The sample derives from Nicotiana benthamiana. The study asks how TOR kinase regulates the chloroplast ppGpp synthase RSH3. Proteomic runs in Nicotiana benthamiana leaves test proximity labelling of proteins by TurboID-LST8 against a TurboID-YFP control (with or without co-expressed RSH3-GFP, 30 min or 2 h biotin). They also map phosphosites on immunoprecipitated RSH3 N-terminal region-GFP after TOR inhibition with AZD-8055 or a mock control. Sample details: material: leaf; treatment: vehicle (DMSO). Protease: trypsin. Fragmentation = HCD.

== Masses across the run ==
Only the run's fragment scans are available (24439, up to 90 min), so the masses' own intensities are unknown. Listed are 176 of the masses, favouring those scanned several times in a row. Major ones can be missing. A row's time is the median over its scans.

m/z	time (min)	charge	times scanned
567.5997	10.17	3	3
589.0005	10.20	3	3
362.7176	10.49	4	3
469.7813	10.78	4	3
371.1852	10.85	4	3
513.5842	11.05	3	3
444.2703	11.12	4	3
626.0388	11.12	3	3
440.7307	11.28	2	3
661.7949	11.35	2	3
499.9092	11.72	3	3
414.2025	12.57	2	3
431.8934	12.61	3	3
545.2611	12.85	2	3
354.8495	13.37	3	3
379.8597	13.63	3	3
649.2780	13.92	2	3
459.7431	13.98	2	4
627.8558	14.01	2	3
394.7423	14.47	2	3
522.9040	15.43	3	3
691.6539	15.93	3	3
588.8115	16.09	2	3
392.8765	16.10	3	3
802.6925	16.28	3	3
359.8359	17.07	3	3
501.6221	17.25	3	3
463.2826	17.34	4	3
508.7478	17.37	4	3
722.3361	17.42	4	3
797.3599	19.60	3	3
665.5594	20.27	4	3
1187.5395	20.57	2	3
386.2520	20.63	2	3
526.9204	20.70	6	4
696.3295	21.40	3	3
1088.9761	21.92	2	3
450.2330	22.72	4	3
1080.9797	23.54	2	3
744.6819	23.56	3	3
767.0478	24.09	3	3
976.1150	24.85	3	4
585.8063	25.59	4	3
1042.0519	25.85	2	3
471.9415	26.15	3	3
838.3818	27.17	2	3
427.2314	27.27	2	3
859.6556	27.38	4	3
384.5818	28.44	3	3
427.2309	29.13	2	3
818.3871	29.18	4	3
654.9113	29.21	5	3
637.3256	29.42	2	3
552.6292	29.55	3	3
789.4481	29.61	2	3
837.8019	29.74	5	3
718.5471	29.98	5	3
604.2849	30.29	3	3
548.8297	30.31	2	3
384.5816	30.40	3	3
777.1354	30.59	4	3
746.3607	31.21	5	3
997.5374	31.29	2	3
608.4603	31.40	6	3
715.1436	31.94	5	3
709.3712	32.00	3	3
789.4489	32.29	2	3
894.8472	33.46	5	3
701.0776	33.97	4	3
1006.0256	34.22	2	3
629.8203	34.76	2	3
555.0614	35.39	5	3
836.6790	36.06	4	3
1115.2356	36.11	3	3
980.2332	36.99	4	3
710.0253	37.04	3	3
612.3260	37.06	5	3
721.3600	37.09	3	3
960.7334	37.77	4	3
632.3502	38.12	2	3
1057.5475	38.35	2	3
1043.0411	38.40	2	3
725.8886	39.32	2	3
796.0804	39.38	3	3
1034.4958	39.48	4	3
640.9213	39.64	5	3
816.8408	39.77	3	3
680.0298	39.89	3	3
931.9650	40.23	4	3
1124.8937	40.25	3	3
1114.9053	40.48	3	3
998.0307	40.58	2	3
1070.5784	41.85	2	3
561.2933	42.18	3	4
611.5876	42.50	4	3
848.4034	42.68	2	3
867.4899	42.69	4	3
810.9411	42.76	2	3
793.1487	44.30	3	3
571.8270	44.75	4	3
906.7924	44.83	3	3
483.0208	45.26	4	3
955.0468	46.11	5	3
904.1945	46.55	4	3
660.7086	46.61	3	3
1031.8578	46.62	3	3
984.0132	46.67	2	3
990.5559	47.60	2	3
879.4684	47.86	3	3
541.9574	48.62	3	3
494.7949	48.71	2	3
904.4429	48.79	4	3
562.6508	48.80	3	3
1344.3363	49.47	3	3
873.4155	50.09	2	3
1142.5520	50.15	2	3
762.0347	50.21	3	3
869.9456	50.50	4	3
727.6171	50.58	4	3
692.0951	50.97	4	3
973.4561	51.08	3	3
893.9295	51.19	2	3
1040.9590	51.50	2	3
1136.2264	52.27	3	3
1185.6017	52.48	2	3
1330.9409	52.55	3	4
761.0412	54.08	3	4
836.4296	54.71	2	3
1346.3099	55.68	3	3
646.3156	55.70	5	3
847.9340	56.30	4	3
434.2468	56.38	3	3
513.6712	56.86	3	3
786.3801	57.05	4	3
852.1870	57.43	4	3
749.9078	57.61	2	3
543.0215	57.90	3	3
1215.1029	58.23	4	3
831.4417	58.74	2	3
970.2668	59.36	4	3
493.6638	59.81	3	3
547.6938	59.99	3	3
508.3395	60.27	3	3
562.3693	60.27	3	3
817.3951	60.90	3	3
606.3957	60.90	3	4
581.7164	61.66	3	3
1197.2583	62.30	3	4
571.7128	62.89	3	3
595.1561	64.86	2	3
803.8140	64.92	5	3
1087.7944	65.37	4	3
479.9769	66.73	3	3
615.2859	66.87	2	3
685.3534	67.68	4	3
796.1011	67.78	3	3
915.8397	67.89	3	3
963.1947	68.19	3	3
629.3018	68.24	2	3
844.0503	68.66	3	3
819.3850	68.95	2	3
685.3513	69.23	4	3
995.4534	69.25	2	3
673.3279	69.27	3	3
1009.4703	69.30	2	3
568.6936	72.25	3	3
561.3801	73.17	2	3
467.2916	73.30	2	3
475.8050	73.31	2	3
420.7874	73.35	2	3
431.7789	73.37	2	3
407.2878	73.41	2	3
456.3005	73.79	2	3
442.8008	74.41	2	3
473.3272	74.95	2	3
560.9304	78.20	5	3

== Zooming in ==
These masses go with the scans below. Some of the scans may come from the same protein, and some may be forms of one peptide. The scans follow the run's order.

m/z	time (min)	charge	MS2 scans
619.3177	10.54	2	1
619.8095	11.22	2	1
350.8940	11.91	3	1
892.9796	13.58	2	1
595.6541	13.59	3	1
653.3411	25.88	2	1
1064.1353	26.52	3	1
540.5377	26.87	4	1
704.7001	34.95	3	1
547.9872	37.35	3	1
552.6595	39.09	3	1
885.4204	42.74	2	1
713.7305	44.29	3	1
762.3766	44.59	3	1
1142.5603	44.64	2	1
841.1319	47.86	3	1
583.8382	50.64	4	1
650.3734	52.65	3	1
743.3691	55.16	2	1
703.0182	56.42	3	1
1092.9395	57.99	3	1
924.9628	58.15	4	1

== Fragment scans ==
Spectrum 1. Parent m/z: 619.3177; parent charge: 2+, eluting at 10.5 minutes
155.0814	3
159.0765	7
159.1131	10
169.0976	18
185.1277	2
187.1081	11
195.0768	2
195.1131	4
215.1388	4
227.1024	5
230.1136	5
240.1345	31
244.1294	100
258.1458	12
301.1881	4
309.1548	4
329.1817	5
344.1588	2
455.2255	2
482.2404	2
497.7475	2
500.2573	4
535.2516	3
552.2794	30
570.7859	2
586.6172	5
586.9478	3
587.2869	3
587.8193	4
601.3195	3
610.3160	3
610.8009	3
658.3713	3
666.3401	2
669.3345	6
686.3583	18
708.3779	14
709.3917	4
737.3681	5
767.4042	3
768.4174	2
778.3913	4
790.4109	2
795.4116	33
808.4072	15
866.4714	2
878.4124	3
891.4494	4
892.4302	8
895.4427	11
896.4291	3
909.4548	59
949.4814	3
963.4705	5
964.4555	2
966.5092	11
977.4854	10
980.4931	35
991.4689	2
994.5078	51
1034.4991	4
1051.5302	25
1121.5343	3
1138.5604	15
Fragment matches: 244.1294 y2, 909.4548 y8, 994.5078 b10, 980.4931 y9, 795.4116 y7, 240.1345 b3-18, 552.2794 y5, 1051.5302 y10, 686.3583 b7, 169.0976 b2-18, 1138.5604 y11, 708.3779 y6, 258.1458 b3, 187.1081 b2, 966.5092 a10, 977.4854 b10-17, 159.1131 a2, 892.4302 y8-17, 159.0765 int SA, 669.3345 b7-17, 963.4705 y9-17, 227.1024 y2-17, 230.1136 int SAA, 329.1817 b4, 891.4494 y8-18, 1034.4991 y10-17, 301.1881 a4, 195.1131 int PP, 309.1548 int PPN, 778.3913 y7-17, 610.8009 p-17(2+), 610.3160 p-18(2+), 1121.5343 y11-17, 535.2516 y5-17, 482.2404 y9-17(2+), 455.2255 y4, 344.1588 int SAAN
Candidate peptides:
- VSAANSRPPNPQ | 99%

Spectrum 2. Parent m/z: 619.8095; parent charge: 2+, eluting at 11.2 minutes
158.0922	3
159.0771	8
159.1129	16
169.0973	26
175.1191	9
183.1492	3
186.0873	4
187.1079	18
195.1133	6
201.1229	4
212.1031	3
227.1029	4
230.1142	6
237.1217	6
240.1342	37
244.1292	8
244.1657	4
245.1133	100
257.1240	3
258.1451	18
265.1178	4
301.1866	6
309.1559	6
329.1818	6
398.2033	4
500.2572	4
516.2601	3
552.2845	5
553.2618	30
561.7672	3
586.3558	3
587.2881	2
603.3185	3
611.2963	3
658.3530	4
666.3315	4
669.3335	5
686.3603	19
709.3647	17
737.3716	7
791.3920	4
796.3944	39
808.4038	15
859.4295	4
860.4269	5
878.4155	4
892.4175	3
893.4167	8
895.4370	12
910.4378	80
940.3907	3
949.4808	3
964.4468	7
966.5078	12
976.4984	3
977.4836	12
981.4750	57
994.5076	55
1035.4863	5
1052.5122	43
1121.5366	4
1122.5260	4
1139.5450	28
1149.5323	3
Relative to scan 1, the neutral mass is about 0.98 Da heavier. Recurring here: that scan's b2, b3, b4, b7 and b10. Moved by the same mass: scan 1's y2 to 245.1133, y5 to 553.2618, y6 to 709.3647, y7 to 796.3944, y8 to 910.4378.
Fragment matches: 245.1133 y2, 910.4378 y8, 981.4750 y9, 994.5076 b10, 1052.5122 y10, 796.3944 y7, 240.1342 b3-18, 553.2618 y5, 1139.5450 y11, 169.0973 b2-18, 686.3603 b7, 258.1451 b3, 187.1079 b2, 709.3647 y6, 159.1129 a2, 977.4836 b10-17, 966.5078 a10, 159.0771 int SA, 893.4167 y8-17, 964.4468 y9-17, 230.1142 int SAA, 329.1818 b4, 195.1133 int PP, 301.1866 a4, 309.1559 int PPN, 1035.4863 y10-17, 669.3335 b7-17, 1122.5260 y11-17, 1121.5366 y11-18, 186.0873 int AN, 227.1029 y2-18, 976.4984 b10-18, 561.7672 y11-17(2+), 611.2963 p-17(2+), 212.1031 int PN, 158.0922 int AN-28, 257.1240 int AAN
Candidate peptides:
- VSAANSRPPNPQ(+0.98) | 98%

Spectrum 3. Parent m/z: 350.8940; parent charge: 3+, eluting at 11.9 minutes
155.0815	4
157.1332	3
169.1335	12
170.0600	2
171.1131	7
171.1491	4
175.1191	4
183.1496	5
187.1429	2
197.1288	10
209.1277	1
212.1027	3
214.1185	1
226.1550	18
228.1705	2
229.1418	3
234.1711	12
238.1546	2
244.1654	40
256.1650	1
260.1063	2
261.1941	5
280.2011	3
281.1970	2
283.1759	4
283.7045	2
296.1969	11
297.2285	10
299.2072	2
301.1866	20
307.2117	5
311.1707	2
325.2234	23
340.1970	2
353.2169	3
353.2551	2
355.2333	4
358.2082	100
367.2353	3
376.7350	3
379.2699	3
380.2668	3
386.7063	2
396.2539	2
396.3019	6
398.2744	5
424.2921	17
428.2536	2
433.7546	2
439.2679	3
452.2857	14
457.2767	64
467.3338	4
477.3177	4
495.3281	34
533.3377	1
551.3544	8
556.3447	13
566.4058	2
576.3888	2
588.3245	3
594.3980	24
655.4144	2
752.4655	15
Fragment matches: 358.2082 y4, 457.2767 y5, 244.1654 y2, 495.3281 b5, 594.3980 b6, 325.2234 int VKP, 301.1866 y3, 226.1550 y2-18, 424.2921 int VKPV, 752.4655 y8, 452.2857 int PVVVG, 556.3447 y6, 169.1335 int PV-28, 296.1969 int PVV, 197.1288 int PV, 171.1131 b2, 355.2333 int VVVG, 155.0815 int GP, 283.1759 y3-18, 467.3338 a5, 477.3177 b5-18, 212.1027 int GGP, 367.2353 b8-17(2+), 229.1418 y5(2+), 376.7350 y8(2+), 655.4144 y7, 299.2072 b3, 576.3888 b6-18, 566.4058 a6, 228.1705 int VK, 340.1970 y4-18, 281.1970 b3-18, 311.1707 int VGGP, 214.1185 int VGG, 256.1650 int VVG
Candidate peptides:
- AVKPVVVGGPK | 99%

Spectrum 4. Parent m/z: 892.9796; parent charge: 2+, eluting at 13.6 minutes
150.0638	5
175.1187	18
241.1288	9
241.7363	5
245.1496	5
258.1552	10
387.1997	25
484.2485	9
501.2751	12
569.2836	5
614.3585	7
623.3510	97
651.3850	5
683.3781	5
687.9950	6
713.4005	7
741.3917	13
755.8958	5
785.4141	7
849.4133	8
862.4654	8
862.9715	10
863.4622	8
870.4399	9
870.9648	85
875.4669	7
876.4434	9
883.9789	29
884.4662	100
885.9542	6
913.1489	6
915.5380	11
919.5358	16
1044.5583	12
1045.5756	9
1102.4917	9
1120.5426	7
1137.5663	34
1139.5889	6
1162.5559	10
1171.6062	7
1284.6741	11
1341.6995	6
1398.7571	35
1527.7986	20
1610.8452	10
Fragment matches: 884.4662 p-17(2+), 1398.7571 y13, 883.9789 p-18(2+), 387.1997 b3, 1527.7986 y14, 175.1187 y1, 741.3917 b6, 1044.5583 y10, 501.2751 y5, 1284.6741 b11, 915.5380 y9, 1610.8452 b15, 258.1552 b2, 241.1288 b2-17, 484.2485 b4, 870.4399 b7, 1171.6062 b10, 614.3585 y6, 1341.6995 b12, 755.8958 y14-17(2+)
Candidate peptides:
- TREPKEETVTLGPATR | 99%

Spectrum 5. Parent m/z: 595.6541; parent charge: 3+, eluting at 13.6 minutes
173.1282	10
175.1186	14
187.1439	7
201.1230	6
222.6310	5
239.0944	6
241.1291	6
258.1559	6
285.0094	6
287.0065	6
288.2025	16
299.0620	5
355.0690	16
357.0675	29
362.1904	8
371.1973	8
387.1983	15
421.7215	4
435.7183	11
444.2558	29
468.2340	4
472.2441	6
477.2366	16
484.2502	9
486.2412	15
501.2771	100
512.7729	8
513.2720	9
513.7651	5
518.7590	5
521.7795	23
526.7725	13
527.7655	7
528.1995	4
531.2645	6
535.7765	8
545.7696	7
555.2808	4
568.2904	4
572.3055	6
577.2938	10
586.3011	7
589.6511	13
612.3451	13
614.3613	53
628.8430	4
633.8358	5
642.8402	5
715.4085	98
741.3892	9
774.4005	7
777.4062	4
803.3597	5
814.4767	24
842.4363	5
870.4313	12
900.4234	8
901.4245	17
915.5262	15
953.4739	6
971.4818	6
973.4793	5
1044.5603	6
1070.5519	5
Same neutral mass as scan 4, at another charge and at about the same time. The peaks in common include scan 4's b4, b6, b7, y1, y5, y6, y9 and y10.
Fragment matches: 501.2771 y5, 715.4085 y7, 614.3613 y6, 444.2558 y4, 814.4767 y8, 477.2366 b8-18(2+), 486.2412 b8(2+), 387.1983 b3, 915.5262 y9, 175.1186 y1, 589.6511 p-18(3+), 526.7725 b9-18(2+), 612.3451 b5, 870.4313 b7, 435.7183 b7(2+), 577.2938 b10-18(2+), 173.1282 int TV-28, 741.3892 b6, 484.2502 b4, 535.7765 b9(2+), 371.1973 b6(2+), 362.1904 b6-18(2+), 586.3011 b10(2+), 971.4818 b8, 258.1559 b2, 241.1291 b2-17, 953.4739 b8-18, 201.1230 int TV, 1044.5603 y10, 633.8358 b11-18(2+), 1070.5519 b9, 642.8402 b11(2+), 222.6310 y4(2+), 842.4363 a7
Candidate peptides:
- TREPKEETVTLGPATR | 99%

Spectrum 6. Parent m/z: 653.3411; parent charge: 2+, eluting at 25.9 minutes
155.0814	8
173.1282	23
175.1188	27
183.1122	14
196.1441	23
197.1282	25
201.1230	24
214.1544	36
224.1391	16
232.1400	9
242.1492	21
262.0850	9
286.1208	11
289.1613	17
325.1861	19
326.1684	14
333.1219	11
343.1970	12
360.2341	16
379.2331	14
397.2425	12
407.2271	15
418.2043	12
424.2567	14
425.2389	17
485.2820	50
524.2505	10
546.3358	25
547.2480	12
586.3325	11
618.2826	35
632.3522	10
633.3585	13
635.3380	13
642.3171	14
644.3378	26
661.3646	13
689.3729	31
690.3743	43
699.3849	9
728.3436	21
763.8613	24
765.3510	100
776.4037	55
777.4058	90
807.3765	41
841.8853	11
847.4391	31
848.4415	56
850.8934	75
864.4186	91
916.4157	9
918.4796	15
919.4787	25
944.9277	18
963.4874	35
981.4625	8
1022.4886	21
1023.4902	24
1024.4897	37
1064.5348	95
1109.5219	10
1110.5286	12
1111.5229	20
Fragment matches: 765.3510 y6, 1064.5348 y9, 864.4186 y7, 214.1544 a2, 963.4874 y8, 618.2826 y5, 175.1188 y1, 644.3378 p-18(2+), 242.1492 b2, 325.1861 b3-18, 289.1613 y2, 425.2389 b4-17, 224.1391 b2-18, 326.1684 b3-17, 424.2567 b4-18, 418.2043 y3, 343.1970 b3, 547.2480 y4
Candidate peptides:
- QLTVVFAEENR | 99%

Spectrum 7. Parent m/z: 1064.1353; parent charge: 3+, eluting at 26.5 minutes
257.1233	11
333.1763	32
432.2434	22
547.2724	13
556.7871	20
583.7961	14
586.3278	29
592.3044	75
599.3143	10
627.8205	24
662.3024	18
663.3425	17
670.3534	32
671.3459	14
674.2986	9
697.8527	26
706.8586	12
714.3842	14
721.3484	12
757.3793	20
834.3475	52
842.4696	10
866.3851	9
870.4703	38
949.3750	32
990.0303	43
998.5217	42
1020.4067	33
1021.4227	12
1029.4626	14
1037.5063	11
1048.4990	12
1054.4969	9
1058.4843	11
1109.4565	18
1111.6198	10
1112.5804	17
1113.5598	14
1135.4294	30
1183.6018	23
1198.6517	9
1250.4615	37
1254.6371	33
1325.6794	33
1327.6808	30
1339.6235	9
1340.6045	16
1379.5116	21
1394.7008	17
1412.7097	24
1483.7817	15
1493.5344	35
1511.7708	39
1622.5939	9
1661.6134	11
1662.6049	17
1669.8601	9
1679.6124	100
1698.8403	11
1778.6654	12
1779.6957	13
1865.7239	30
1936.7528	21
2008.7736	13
Fragment matches: 1679.6124 y16, 592.3044 b11(2+), 834.3475 y8, 998.5217 b9, 1511.7708 b15, 870.4703 b8, 1250.4615 y12, 1493.5344 y14, 1254.6371 b12, 1325.6794 b13, 1020.4067 y10, 949.3750 y9, 670.3534 b6, 333.1763 y3, 1865.7239 y18, 1135.4294 y11, 697.8527 b14-18(2+), 627.8205 b12(2+), 1412.7097 b14, 1183.6018 b11, 432.2434 y4, 1379.5116 y13, 1936.7528 y19, 757.3793 b7, 556.7871 b10(2+), 662.3024 y6, 1662.6049 y16-17, 663.3425 b13(2+), 1112.5804 b10, 1394.7008 b14-18, 1483.7817 a15, 583.7961 b11-17(2+), 547.2724 y5, 1778.6654 y17, 706.8586 b14(2+), 1661.6134 y16-18, 257.1233 int NAA, 599.3143 b5, 842.4696 a8, 1622.5939 y15
Candidate peptides:
- LREEAASLQNAAASVGENEDDADGDDDVGEK | 99%

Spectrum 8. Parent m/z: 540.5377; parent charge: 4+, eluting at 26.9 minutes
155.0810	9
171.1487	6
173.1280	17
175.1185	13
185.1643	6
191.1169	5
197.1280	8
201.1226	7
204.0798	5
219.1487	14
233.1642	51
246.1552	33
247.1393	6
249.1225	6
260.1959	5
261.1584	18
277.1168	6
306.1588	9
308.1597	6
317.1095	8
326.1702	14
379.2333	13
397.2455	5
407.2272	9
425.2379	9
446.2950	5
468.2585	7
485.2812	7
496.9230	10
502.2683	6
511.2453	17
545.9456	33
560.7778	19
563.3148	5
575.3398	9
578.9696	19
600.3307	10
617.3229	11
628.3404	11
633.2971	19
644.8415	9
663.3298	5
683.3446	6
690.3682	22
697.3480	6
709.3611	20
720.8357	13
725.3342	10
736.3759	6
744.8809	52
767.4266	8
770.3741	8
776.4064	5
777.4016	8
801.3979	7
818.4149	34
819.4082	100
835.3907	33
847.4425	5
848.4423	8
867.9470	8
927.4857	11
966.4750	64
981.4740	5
Fragment matches: 744.8809 y12(2+), 818.4149 y13(2+), 545.9456 y13(3+), 709.3611 y11(2+), 578.9696 y14(3+), 633.2971 y5, 326.1702 b3, 175.1185 y1, 927.4857 b16(2+), 496.9230 y12(3+), 425.2379 b4, 644.8415 y10(2+), 306.1588 y2, 407.2272 b4-18, 197.1280 a2, 867.9470 y14(2+), 308.1597 b3-18, 397.2455 a4
Candidate peptides:
- (-17.03)-QLTVVFAEENRKKPTEMR | 99%

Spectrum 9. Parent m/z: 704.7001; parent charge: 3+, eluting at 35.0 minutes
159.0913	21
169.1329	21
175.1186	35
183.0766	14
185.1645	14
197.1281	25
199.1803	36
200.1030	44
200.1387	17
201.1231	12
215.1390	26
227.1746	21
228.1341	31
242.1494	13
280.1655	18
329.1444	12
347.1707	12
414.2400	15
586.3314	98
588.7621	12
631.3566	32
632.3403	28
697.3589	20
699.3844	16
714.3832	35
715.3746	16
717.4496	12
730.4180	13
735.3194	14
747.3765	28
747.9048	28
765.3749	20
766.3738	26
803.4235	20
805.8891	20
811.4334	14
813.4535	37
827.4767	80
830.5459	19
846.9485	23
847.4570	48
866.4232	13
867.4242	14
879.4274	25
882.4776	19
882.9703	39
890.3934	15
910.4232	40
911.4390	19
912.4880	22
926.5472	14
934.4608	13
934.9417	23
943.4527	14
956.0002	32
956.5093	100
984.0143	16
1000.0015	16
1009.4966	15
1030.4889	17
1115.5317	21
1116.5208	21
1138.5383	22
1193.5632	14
Fragment matches: 910.4232 y7, 199.1803 a2, 175.1186 y1, 632.3403 y5, 879.4274 y14(2+), 934.9417 y15-17(2+), 1138.5383 y9, 159.0913 immonium W, 227.1746 b2, 805.8891 y13(2+), 1000.0015 y16(2+), 1009.4966 y8, 943.4527 y15(2+), 934.4608 y15-18(2+)
Candidate peptides:
- ILQFWGTKEVYDQDTIR | 99%

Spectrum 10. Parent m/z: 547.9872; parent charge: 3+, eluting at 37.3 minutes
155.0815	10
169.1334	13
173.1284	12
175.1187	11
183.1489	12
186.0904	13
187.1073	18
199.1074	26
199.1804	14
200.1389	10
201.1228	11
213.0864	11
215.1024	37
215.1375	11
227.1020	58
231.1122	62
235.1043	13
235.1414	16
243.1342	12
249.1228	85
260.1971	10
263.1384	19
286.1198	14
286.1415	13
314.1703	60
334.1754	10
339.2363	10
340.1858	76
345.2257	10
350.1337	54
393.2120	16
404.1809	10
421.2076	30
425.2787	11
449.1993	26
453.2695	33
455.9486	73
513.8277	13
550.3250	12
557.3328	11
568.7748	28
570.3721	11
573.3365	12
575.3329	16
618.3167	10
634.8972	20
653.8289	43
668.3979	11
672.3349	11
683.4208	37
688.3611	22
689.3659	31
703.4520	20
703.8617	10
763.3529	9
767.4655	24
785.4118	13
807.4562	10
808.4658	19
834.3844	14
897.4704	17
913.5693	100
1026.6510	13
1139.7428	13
Fragment matches: 913.5693 y8, 249.1228 a2, 340.1858 int PEL, 455.9486 y12(3+), 683.4208 y12(2+), 453.2695 int PELL, 634.8972 y11(2+), 575.3329 y5, 1139.7428 y10, 513.8277 y9(2+), 1026.6510 y9, 550.3250 int PELLP, 570.3721 y10(2+), 557.3328 y5-18, 668.3979 int PIKESL, 215.1375 y4-17(2+), 339.2363 int PIK
Candidate peptides:
- EFPELLPIKESLVK | 90%

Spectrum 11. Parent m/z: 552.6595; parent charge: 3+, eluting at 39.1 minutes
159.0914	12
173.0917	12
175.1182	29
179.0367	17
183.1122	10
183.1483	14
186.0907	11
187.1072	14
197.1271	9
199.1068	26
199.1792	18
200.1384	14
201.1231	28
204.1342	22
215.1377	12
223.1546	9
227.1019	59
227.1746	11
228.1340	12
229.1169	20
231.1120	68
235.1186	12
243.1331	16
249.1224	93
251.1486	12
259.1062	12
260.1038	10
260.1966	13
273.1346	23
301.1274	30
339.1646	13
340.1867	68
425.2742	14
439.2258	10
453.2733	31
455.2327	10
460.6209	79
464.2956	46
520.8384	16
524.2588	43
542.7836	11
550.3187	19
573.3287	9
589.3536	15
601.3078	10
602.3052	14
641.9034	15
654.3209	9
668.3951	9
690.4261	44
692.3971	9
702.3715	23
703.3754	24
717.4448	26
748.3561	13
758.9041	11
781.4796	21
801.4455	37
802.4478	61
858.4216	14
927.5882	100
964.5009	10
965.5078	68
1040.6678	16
Fragment matches: 927.5882 y8, 249.1224 a2, 460.6209 y12(3+), 340.1867 int PEL, 464.2956 y8(2+), 690.4261 y12(2+), 717.4448 y6, 550.3187 int PELLP, 1040.6678 y9, 520.8384 y9(2+), 589.3536 y5, 641.9034 y11(2+), 260.1966 y2, 259.1062 b2-18, 668.3951 int PIKESL
Candidate peptides:
- EFPELLPIKESLIK | 99%

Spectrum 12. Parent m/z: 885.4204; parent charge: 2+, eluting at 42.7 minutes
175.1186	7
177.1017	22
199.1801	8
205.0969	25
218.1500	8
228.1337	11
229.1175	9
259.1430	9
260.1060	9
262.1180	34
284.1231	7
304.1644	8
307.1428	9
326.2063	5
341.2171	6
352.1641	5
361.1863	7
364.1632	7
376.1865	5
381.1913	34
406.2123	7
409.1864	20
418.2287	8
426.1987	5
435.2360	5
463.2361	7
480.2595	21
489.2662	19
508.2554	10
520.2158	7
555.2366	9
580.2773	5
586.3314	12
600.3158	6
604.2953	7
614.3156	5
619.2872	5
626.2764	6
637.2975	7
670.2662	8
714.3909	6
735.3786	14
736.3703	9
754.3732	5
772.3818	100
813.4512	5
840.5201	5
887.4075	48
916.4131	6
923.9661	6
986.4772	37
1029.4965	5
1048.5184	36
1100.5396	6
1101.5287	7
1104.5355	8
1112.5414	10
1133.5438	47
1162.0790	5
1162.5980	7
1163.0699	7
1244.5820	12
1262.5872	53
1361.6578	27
Fragment matches: 772.3818 y8, 1262.5872 y12, 887.4075 y9, 1133.5438 y11, 986.4772 y10, 262.1180 b3, 381.1913 a4, 1361.6578 y13, 205.0969 b2, 177.1017 a2, 480.2595 a5, 409.1864 b4, 489.2662 y5, 1244.5820 y12-18, 508.2554 b5, 229.1175 int VQ(+0.98), 555.2366 int PADAAE, 304.1644 int GFV, 218.1500 y2, 418.2287 y4, 637.2975 b6, 604.2953 y6, 284.1231 int DPA, 619.2872 b6-18, 376.1865 int FVQ(+0.98), 426.1987 int PADAA, 754.3732 y8-18, 352.1641 int FGF
Candidate peptides:
- GFGFVQ(+0.98)FVDPADAAEAK | 99%

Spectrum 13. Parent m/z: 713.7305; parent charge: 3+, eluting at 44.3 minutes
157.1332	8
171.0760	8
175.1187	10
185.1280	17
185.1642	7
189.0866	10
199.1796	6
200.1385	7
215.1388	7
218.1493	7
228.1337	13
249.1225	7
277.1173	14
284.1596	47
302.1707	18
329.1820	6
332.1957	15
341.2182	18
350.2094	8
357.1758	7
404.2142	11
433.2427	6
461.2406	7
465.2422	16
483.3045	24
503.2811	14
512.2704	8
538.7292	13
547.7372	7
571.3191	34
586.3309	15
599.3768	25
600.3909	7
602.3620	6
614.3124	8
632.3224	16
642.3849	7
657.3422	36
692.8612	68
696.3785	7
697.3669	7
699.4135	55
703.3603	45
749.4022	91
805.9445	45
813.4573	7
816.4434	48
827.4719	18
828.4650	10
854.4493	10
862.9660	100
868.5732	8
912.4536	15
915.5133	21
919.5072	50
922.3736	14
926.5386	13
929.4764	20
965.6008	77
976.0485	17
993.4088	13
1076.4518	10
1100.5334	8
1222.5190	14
Fragment matches: 862.9660 y16(2+), 749.4022 y14(2+), 692.8612 y13(2+), 919.5072 y17(2+), 284.1596 b3-18, 805.9445 y15(2+), 657.3422 y12(2+), 571.3191 y10(2+), 929.4764 y8, 302.1707 b3, 341.2182 int LLN, 185.1280 int LA, 976.0485 y18(2+), 465.2422 y8(2+), 912.4536 y8-17, 228.1337 int LN, 175.1187 y1, 854.4493 y16-17(2+), 189.0866 b2, 171.0760 b2-18, 157.1332 int LA-28, 512.2704 b5-17, 357.1758 int LAGD, 642.3849 b6, 215.1388 int TL, 200.1385 int LN-28
Candidate peptides:
- STLLNLLAGDLVPSEGEVRR | 99%
Likely also present: LPMFGC(+57.02)TDATQVLAEVGEAK [z=3] - 218.1493 y2, 404.2142 y4, 503.2811 y5, 632.3224 y6, 703.3603 y7, 816.4434 y8, 915.5133 y9, 922.3736 b8, 993.4088 b9, 1222.5190 b11

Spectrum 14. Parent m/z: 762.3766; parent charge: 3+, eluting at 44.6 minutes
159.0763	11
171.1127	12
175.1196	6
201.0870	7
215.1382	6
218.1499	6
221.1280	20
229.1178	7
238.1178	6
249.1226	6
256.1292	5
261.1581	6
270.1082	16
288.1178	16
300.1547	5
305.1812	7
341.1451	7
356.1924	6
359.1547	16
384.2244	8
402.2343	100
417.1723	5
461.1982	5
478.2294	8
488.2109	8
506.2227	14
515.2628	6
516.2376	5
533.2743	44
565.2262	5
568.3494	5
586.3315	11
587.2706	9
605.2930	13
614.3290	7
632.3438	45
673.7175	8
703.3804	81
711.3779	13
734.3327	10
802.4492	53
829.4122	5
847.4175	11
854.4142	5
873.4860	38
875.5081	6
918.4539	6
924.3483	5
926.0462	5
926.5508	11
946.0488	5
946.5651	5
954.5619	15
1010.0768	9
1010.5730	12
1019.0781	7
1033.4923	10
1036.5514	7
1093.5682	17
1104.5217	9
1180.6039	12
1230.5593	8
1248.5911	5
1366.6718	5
Fragment matches: 402.2343 y4, 703.3804 y7, 802.4492 y8, 632.3438 y6, 533.2743 y5, 873.4860 y9, 1093.5682 y11, 270.1082 b3-18, 359.1547 b4, 288.1178 b3, 506.2227 b5, 605.2930 b6, 1180.6039 y12, 171.1127 int AV, 159.0763 b2, 847.4175 b8, 734.3327 b7, 1033.4923 b10, 1104.5217 b11, 478.2294 a5, 488.2109 b5-18, 1230.5593 b13-18, 384.2244 y4-18, 341.1451 b4-18, 1036.5514 y10, 614.3290 y6-18, 201.0870 int EA, 305.1812 y3, 229.1178 int VE, 918.4539 b9, 515.2628 y5-18, 218.1499 y2, 238.1178 int PSA-18, 300.1547 int LAD, 829.4122 b8-18, 1366.6718 y14, 256.1292 int PSA
Candidate peptides:
- ASEAFVELADASGYAVAVMPSAK as its M+1 isotope | 99%

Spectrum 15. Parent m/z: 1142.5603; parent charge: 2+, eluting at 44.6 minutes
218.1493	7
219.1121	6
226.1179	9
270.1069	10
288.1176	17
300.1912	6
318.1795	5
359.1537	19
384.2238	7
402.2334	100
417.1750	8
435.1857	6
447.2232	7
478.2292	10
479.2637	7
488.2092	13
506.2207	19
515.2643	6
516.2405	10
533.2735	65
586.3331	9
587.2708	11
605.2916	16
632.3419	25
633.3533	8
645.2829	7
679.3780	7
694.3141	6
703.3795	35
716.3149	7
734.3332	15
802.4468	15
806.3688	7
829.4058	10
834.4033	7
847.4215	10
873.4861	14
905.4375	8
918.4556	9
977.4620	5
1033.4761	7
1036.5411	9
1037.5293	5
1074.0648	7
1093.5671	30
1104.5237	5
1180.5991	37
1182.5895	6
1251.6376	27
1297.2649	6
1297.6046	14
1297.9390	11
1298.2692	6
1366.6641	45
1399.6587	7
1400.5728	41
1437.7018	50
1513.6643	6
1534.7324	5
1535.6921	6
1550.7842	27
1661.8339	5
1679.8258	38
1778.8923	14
Fragment matches: 402.2334 y4, 533.2735 y5, 1437.7018 y15, 1366.6641 y14, 1679.8258 y17, 1180.5991 y12, 703.3795 y7, 1093.5671 y11, 1251.6376 y13, 1550.7842 y16, 632.3419 y6, 359.1537 b4, 506.2207 b5, 288.1176 b3, 605.2916 b6, 802.4468 y8, 734.3332 b7, 1778.8923 y18, 873.4861 y9, 488.2092 b5-18, 829.4058 b8-18, 478.2292 a5, 847.4215 b8, 270.1069 b3-18, 1036.5411 y10, 918.4556 b9, 447.2232 int EAFV, 384.2238 y4-18, 1033.4761 b10, 218.1493 y2, 515.2643 y5-18, 435.1857 int SEAF, 219.1121 int AF, 1104.5237 b11, 318.1795 int AFV
Candidate peptides:
- ASEAFVELADASGYAVAVMPSAK | 99%

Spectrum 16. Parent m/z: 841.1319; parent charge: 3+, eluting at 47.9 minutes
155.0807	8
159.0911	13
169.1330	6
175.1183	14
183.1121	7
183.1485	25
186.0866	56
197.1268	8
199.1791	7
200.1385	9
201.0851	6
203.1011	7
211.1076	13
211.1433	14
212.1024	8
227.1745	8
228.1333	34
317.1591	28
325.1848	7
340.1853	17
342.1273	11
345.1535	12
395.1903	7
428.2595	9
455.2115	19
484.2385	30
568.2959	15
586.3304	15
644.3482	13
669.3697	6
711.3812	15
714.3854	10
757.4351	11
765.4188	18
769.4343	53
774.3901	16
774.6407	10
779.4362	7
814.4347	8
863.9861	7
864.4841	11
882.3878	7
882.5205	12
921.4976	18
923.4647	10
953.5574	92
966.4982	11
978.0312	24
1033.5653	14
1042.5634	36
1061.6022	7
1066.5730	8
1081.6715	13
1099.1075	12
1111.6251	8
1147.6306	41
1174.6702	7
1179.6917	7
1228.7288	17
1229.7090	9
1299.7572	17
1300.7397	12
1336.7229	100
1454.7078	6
Fragment matches: 953.5574 y9, 1147.6306 y21(2+), 1042.5634 y19(2+), 228.1333 b2, 978.0312 y18(2+), 765.4188 y21(3+), 921.4976 y17(2+), 340.1853 int PLE, 1299.7572 y12, 1228.7288 y11, 568.2959 int PLELD, 175.1183 y1, 1033.5653 y19-18(2+), 644.3482 y6, 211.1076 b2-17, 1099.1075 y20(2+), 757.4351 y7, 864.4841 y16(2+) isotope, 200.1385 a2, 863.9861 y16(2+), 325.1848 b3
Candidate peptides:
- INPLELDNEALAFKPVLGPMLAR | 99%

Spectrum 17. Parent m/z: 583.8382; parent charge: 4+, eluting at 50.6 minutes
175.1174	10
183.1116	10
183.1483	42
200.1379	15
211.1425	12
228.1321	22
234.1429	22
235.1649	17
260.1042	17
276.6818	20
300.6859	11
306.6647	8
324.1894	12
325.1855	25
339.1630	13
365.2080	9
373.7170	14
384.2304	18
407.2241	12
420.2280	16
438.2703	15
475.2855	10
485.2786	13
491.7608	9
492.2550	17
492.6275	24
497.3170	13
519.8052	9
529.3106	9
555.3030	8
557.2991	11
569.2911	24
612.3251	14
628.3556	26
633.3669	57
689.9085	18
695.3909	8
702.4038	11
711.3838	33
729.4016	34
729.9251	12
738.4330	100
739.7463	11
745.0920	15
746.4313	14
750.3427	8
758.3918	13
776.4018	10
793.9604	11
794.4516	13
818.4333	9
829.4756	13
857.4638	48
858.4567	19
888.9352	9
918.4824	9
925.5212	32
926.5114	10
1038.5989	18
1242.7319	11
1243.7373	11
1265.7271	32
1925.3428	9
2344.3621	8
Fragment matches: 738.4330 y12(2+), 633.3669 y10(2+), 857.4638 b7, 183.1483 int PI-28, 729.4016 b6, 711.3838 b6-18, 1265.7271 y10, 925.5212 y7, 628.3556 b5, 325.1855 int PIN, 492.6275 y12(3+), 234.1429 y2, 228.1321 b2, 689.9085 y11(2+), 1038.5989 y8, 384.2304 b3, 420.2280 b7-18(2+), 438.2703 int PINL, 200.1379 a2, 745.0920 y18(3+), 497.3170 b4, 729.9251 y12-17(2+), 211.1425 int PI, 793.9604 y13-17(2+), 702.4038 y17(3+), 475.2855 y4, 365.2080 b6(2+), 519.8052 y8(2+), 695.3909 b12-18(2+)
Candidate peptides:
- VQRIMTQPINLIFRFLQSK | 99%

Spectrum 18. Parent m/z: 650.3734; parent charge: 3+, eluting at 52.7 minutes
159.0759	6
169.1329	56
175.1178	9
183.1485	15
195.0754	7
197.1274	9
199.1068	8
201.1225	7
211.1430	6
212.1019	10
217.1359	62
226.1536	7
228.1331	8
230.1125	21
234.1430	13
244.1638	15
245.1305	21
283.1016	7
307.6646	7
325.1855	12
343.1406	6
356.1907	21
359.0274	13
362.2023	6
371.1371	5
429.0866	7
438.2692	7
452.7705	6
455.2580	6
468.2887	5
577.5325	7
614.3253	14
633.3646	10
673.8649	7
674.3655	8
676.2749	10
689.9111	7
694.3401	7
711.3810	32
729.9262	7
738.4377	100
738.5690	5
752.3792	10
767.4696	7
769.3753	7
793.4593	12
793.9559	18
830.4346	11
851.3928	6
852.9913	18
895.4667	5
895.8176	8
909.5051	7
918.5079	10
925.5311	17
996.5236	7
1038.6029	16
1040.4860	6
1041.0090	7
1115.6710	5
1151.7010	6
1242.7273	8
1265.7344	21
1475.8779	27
Against scan 17, this peptide measures about 383.23 Da lighter. Recurring here: that scan's y2, y7, y8, y10, y10(2+), y11(2+) and y12(2+). Moved by the same mass: scan 17's b5 to 245.1305 (b2 here).
Fragment matches: 738.4377 y12(2+), 217.1359 a2, 1475.8779 y12, 245.1305 b2, 1265.7344 y10, 230.1125 int TQ, 793.9559 y13-17(2+), 852.9913 y14(2+), 925.5311 y7, 1038.6029 y8, 183.1485 int PI-28, 234.1430 y2, 325.1855 int PIN, 793.4593 y13-18(2+), 918.5079 y15(2+), 212.1019 int TQ-18, 633.3646 y10(2+), 228.1331 int IN, 689.9111 y11(2+), 909.5051 y15-18(2+), 729.9262 y12-17(2+), 438.2692 int PINL, 1151.7010 y9, 362.2023 y3, 211.1430 int PI
Candidate peptides:
- IMTQPINLIFRFLQSK | 99%

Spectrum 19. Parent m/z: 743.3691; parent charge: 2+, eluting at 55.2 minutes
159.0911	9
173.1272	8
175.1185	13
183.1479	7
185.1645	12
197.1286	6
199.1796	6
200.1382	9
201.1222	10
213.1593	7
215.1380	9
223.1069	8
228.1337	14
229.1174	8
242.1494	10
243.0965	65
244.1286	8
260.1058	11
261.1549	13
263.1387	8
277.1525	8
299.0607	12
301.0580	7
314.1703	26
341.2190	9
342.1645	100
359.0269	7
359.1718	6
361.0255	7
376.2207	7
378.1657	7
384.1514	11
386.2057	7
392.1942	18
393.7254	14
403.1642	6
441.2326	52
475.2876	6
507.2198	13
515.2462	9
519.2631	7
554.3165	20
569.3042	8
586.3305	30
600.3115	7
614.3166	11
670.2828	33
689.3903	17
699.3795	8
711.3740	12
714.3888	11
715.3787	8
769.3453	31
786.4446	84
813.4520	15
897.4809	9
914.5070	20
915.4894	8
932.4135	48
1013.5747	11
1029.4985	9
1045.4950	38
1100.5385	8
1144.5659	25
Fragment matches: 342.1645 b3, 243.0965 b2, 441.2326 b4, 932.4135 y7, 1045.4950 y8, 670.2828 y5, 769.3453 y6, 314.1703 a3, 1144.5659 y9, 554.3165 b5, 392.1942 y3, 507.2198 y4, 261.1549 y2, 185.1645 int VL-28, 201.1222 int EV-28, 229.1174 int EV, 263.1387 int YV, 277.1525 int LY, 244.1286 y2-17, 213.1593 int VL, 376.2207 int VLY, 378.1657 int VYD, 475.2876 int VVLY
Candidate peptides:
- (+42.01)-AEVVLYVYDMNK | 99%

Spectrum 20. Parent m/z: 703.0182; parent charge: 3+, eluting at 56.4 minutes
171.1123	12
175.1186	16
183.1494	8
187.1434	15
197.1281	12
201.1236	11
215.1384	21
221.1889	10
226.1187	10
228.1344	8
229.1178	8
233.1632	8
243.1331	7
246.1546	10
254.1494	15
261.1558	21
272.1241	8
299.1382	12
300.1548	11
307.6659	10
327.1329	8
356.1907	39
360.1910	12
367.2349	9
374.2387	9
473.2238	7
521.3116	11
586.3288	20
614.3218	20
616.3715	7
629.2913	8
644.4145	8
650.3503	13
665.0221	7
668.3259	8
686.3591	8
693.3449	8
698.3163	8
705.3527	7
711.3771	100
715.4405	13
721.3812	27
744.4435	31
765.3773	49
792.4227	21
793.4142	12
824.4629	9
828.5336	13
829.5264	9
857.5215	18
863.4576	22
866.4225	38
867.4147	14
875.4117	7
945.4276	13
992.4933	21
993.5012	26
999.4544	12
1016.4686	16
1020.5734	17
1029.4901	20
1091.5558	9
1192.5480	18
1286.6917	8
Fragment matches: 721.3812 y6, 993.5012 y9 isotope, 863.4576 y8, 992.4933 y9, 261.1558 y2, 792.4227 y7, 1016.4686 b10, 650.3503 y5, 945.4276 b9, 999.4544 b10-17, 521.3116 y4, 201.1236 b2, 300.1548 int GLE, 1091.5558 y10, 374.2387 y3, 272.1241 int EAA
Candidate peptides:
- LSN(+0.98)QMGLEAAVEAAAEFLNK | 45%
- LSNQ(+0.98)MGLEAAVEAAAEFLNK | 45%

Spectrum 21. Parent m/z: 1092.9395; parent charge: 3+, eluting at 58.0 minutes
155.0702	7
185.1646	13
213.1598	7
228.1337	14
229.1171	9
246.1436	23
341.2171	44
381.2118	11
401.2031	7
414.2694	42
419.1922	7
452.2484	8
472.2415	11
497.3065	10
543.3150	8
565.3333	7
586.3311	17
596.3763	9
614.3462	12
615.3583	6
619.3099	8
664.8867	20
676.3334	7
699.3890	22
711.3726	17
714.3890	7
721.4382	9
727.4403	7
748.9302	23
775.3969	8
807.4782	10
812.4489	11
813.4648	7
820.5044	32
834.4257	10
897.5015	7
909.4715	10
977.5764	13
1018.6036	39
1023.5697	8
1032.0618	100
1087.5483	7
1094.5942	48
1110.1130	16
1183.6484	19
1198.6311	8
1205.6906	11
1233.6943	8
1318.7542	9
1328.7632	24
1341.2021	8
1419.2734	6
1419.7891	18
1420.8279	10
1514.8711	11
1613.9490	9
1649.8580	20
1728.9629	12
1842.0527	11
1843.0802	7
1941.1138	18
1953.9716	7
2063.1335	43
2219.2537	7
Fragment matches: 1032.0618 y19(2+), 341.2171 b3, 2063.1335 y19, 414.2694 y4, 1183.6484 y22(2+), 1110.1130 y21(2+), 228.1337 int VQ, 185.1646 a2, 977.5764 y9, 614.3462 y6, 1205.6906 y11, 1514.8711 y14-18, 812.4489 b8, 497.3065 b5, 229.1171 int LD, 1318.7542 y12, 596.3763 b6, 543.3150 y5, 1341.2021 y25(2+), 727.4403 y7, 897.5015 y16(2+), 213.1598 b2, 419.1922 int DVFG, 1419.2734 y27(2+)
Candidate peptides:
- LVQVGVTDVFGVPGDFNLTLLDHLIAEPGLK | 99%

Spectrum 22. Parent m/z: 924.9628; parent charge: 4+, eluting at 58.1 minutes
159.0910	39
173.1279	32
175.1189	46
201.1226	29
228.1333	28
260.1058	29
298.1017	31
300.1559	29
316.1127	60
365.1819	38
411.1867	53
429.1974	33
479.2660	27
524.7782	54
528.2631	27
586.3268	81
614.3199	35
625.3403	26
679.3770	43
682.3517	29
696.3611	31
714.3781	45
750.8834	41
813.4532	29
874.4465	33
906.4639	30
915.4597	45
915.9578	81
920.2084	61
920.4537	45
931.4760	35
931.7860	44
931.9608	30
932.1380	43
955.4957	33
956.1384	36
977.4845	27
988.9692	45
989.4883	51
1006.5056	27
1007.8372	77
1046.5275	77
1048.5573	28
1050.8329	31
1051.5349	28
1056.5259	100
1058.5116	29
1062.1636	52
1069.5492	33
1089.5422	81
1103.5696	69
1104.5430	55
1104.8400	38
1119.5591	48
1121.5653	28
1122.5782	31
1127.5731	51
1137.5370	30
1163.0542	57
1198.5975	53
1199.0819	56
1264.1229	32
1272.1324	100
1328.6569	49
Fragment matches: 1056.5259 y28(3+), 1272.1324 y22(2+), 1089.5422 y29(3+), 920.2084 p-17(4+), 316.1127 b3, 1163.0542 y20(2+), 524.7782 y9(2+), 411.1867 b4-18, 1198.5975 y21(2+), 1328.6569 y23(2+), 1119.5591 y19(2+), 175.1189 y1, 920.4537 p-17(4+) isotope, 931.7860 y24(3+), 750.8834 y13(2+), 931.4760 y16(2+), 429.1974 b4, 298.1017 b3-18, 300.1559 int GEL, 682.3517 y12(2+), 1048.5573 y9, 228.1333 int GVA, 528.2631 b5
Candidate peptides:
- EGELVFGVAHIFASFNDTFIHVTDLSGRETMVR as its M+2 isotope | 90%

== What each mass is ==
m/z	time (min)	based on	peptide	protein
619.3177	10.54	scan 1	VSAANSRPPNPQ	pyruvate decarboxylase (A0A1S3XMD9)
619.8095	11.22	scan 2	VSAANSRPPNPQ(+0.98)	pyruvate decarboxylase (A0A1S3XMD9)
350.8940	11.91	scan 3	AVKPVVVGGPK	pyruvate decarboxylase (A0A1S3XMD9)
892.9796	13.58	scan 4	TREPKEETVTLGPATR	40S ribosomal protein S14-2 (A0A1U7X6S8)
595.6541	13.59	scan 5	TREPKEETVTLGPATR	40S ribosomal protein S14-2 (A0A1U7X6S8)
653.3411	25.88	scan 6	QLTVVFAEENR	Serine/arginine-rich SC35-like splicing factor SCL33 (A0A1U7WII2)
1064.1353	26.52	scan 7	LREEAASLQNAAASVGENEDDADGDDDVGEK	ABC transporter F family member 4-like (A0A1U7W0J8)
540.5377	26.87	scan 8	(-17.03)-QLTVVFAEENRKKPTEMR	Serine/arginine-rich SC35-like splicing factor SCL33 (A0A1U7WII2)
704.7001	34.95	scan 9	ILQFWGTKEVYDQDTIR	Calcium homeostasis endoplasmic reticulum protein-like (A0A1U7YF76)
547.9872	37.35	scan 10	EFPELLPIKESLVK	UDP-glucose 4,6-dehydratase (A0A1U7W8H4)
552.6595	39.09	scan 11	EFPELLPIKESLIK	a variant or close relative of UDP-glucose 4,6-dehydratase (A0A1U7W8H4)
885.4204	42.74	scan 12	GFGFVQ(+0.98)FVDPADAAEAK	Serine/arginine-rich SC35-like splicing factor SCL33 (A0A1U7WII2)
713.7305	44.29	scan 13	STLLNLLAGDLVPSEGEVRR	ABC transporter F family member 4-like (A0A1U7W0J8)
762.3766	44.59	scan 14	ASEAFVELADASGYAVAVMPSAK as its M+1 isotope	pyruvate decarboxylase (A0A1S3XMD9)
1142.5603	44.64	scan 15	ASEAFVELADASGYAVAVMPSAK	pyruvate decarboxylase (A0A1S3XMD9)
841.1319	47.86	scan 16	INPLELDNEALAFKPVLGPMLAR	Calcium homeostasis endoplasmic reticulum protein-like (A0A1U7YF76)
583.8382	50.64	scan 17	VQRIMTQPINLIFRFLQSK	Small nuclear ribonucleoprotein E (A0A1U7WZB6)
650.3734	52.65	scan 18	IMTQPINLIFRFLQSK	Small nuclear ribonucleoprotein E (A0A1U7WZB6)
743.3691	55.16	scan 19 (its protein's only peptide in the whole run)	(+42.01)-AEVVLYVYDMNK	Uncharacterized protein LOC104248996 (A0A1U7YY57) (rests on one peptide)
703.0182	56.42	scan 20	LSN(+0.98)QMGLEAAVEAAAEFLNK (site uncertain)	pyruvate decarboxylase (A0A1S3XMD9)
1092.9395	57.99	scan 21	LVQVGVTDVFGVPGDFNLTLLDHLIAEPGLK	pyruvate decarboxylase (A0A1S3XMD9)
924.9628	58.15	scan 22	EGELVFGVAHIFASFNDTFIHVTDLSGRETMVR as its M+2 isotope	40S ribosomal protein S14-2 (A0A1U7X6S8)

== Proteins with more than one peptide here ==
- Scans 1, 2, 3, 14, 15, 20 and 21: 5 peptides of pyruvate decarboxylase (LOC107766552, A0A1S3XMD9, Nicotiana tabacum). These scans cover residues 51-81, 229-259, 265-287 and 592-603 of its 603 residues.
- Scans 4, 5 and 22: 2 peptides of 40S ribosomal protein S14-2 (LOC104234655, A0A1U7X6S8, Nicotiana sylvestris). These scans cover residues 6-54 of its 150 residues.
- Scans 6, 8 and 12: 3 peptides of Serine/arginine-rich SC35-like splicing factor SCL33 (LOC104227823, A0A1U7WII2, Nicotiana sylvestris). These scans cover residues 79-95 and 107-124 of its 263 residues.
- Scans 7 and 13: 2 peptides of ABC transporter F family member 4-like (LOC104223746, A0A1U7W0J8, Nicotiana sylvestris). These scans cover residues 253-283 and 539-558 of its 725 residues.
- Scans 9 and 16: 2 peptides of Calcium homeostasis endoplasmic reticulum protein-like (LOC104248234, A0A1U7YF76, Nicotiana sylvestris). These scans cover residues 336-358 and 376-392 of its 673 residues.
- Scans 10 and 11: 2 peptides of UDP-glucose 4,6-dehydratase (LOC104226119, A0A1U7W8H4, Nicotiana sylvestris) or of its close relatives.
- Scans 17 and 18: 2 peptides of Small nuclear ribonucleoprotein E (LOC104229100, A0A1U7WZB6, Nicotiana sylvestris). These scans cover residues 6-24 of its 88 residues.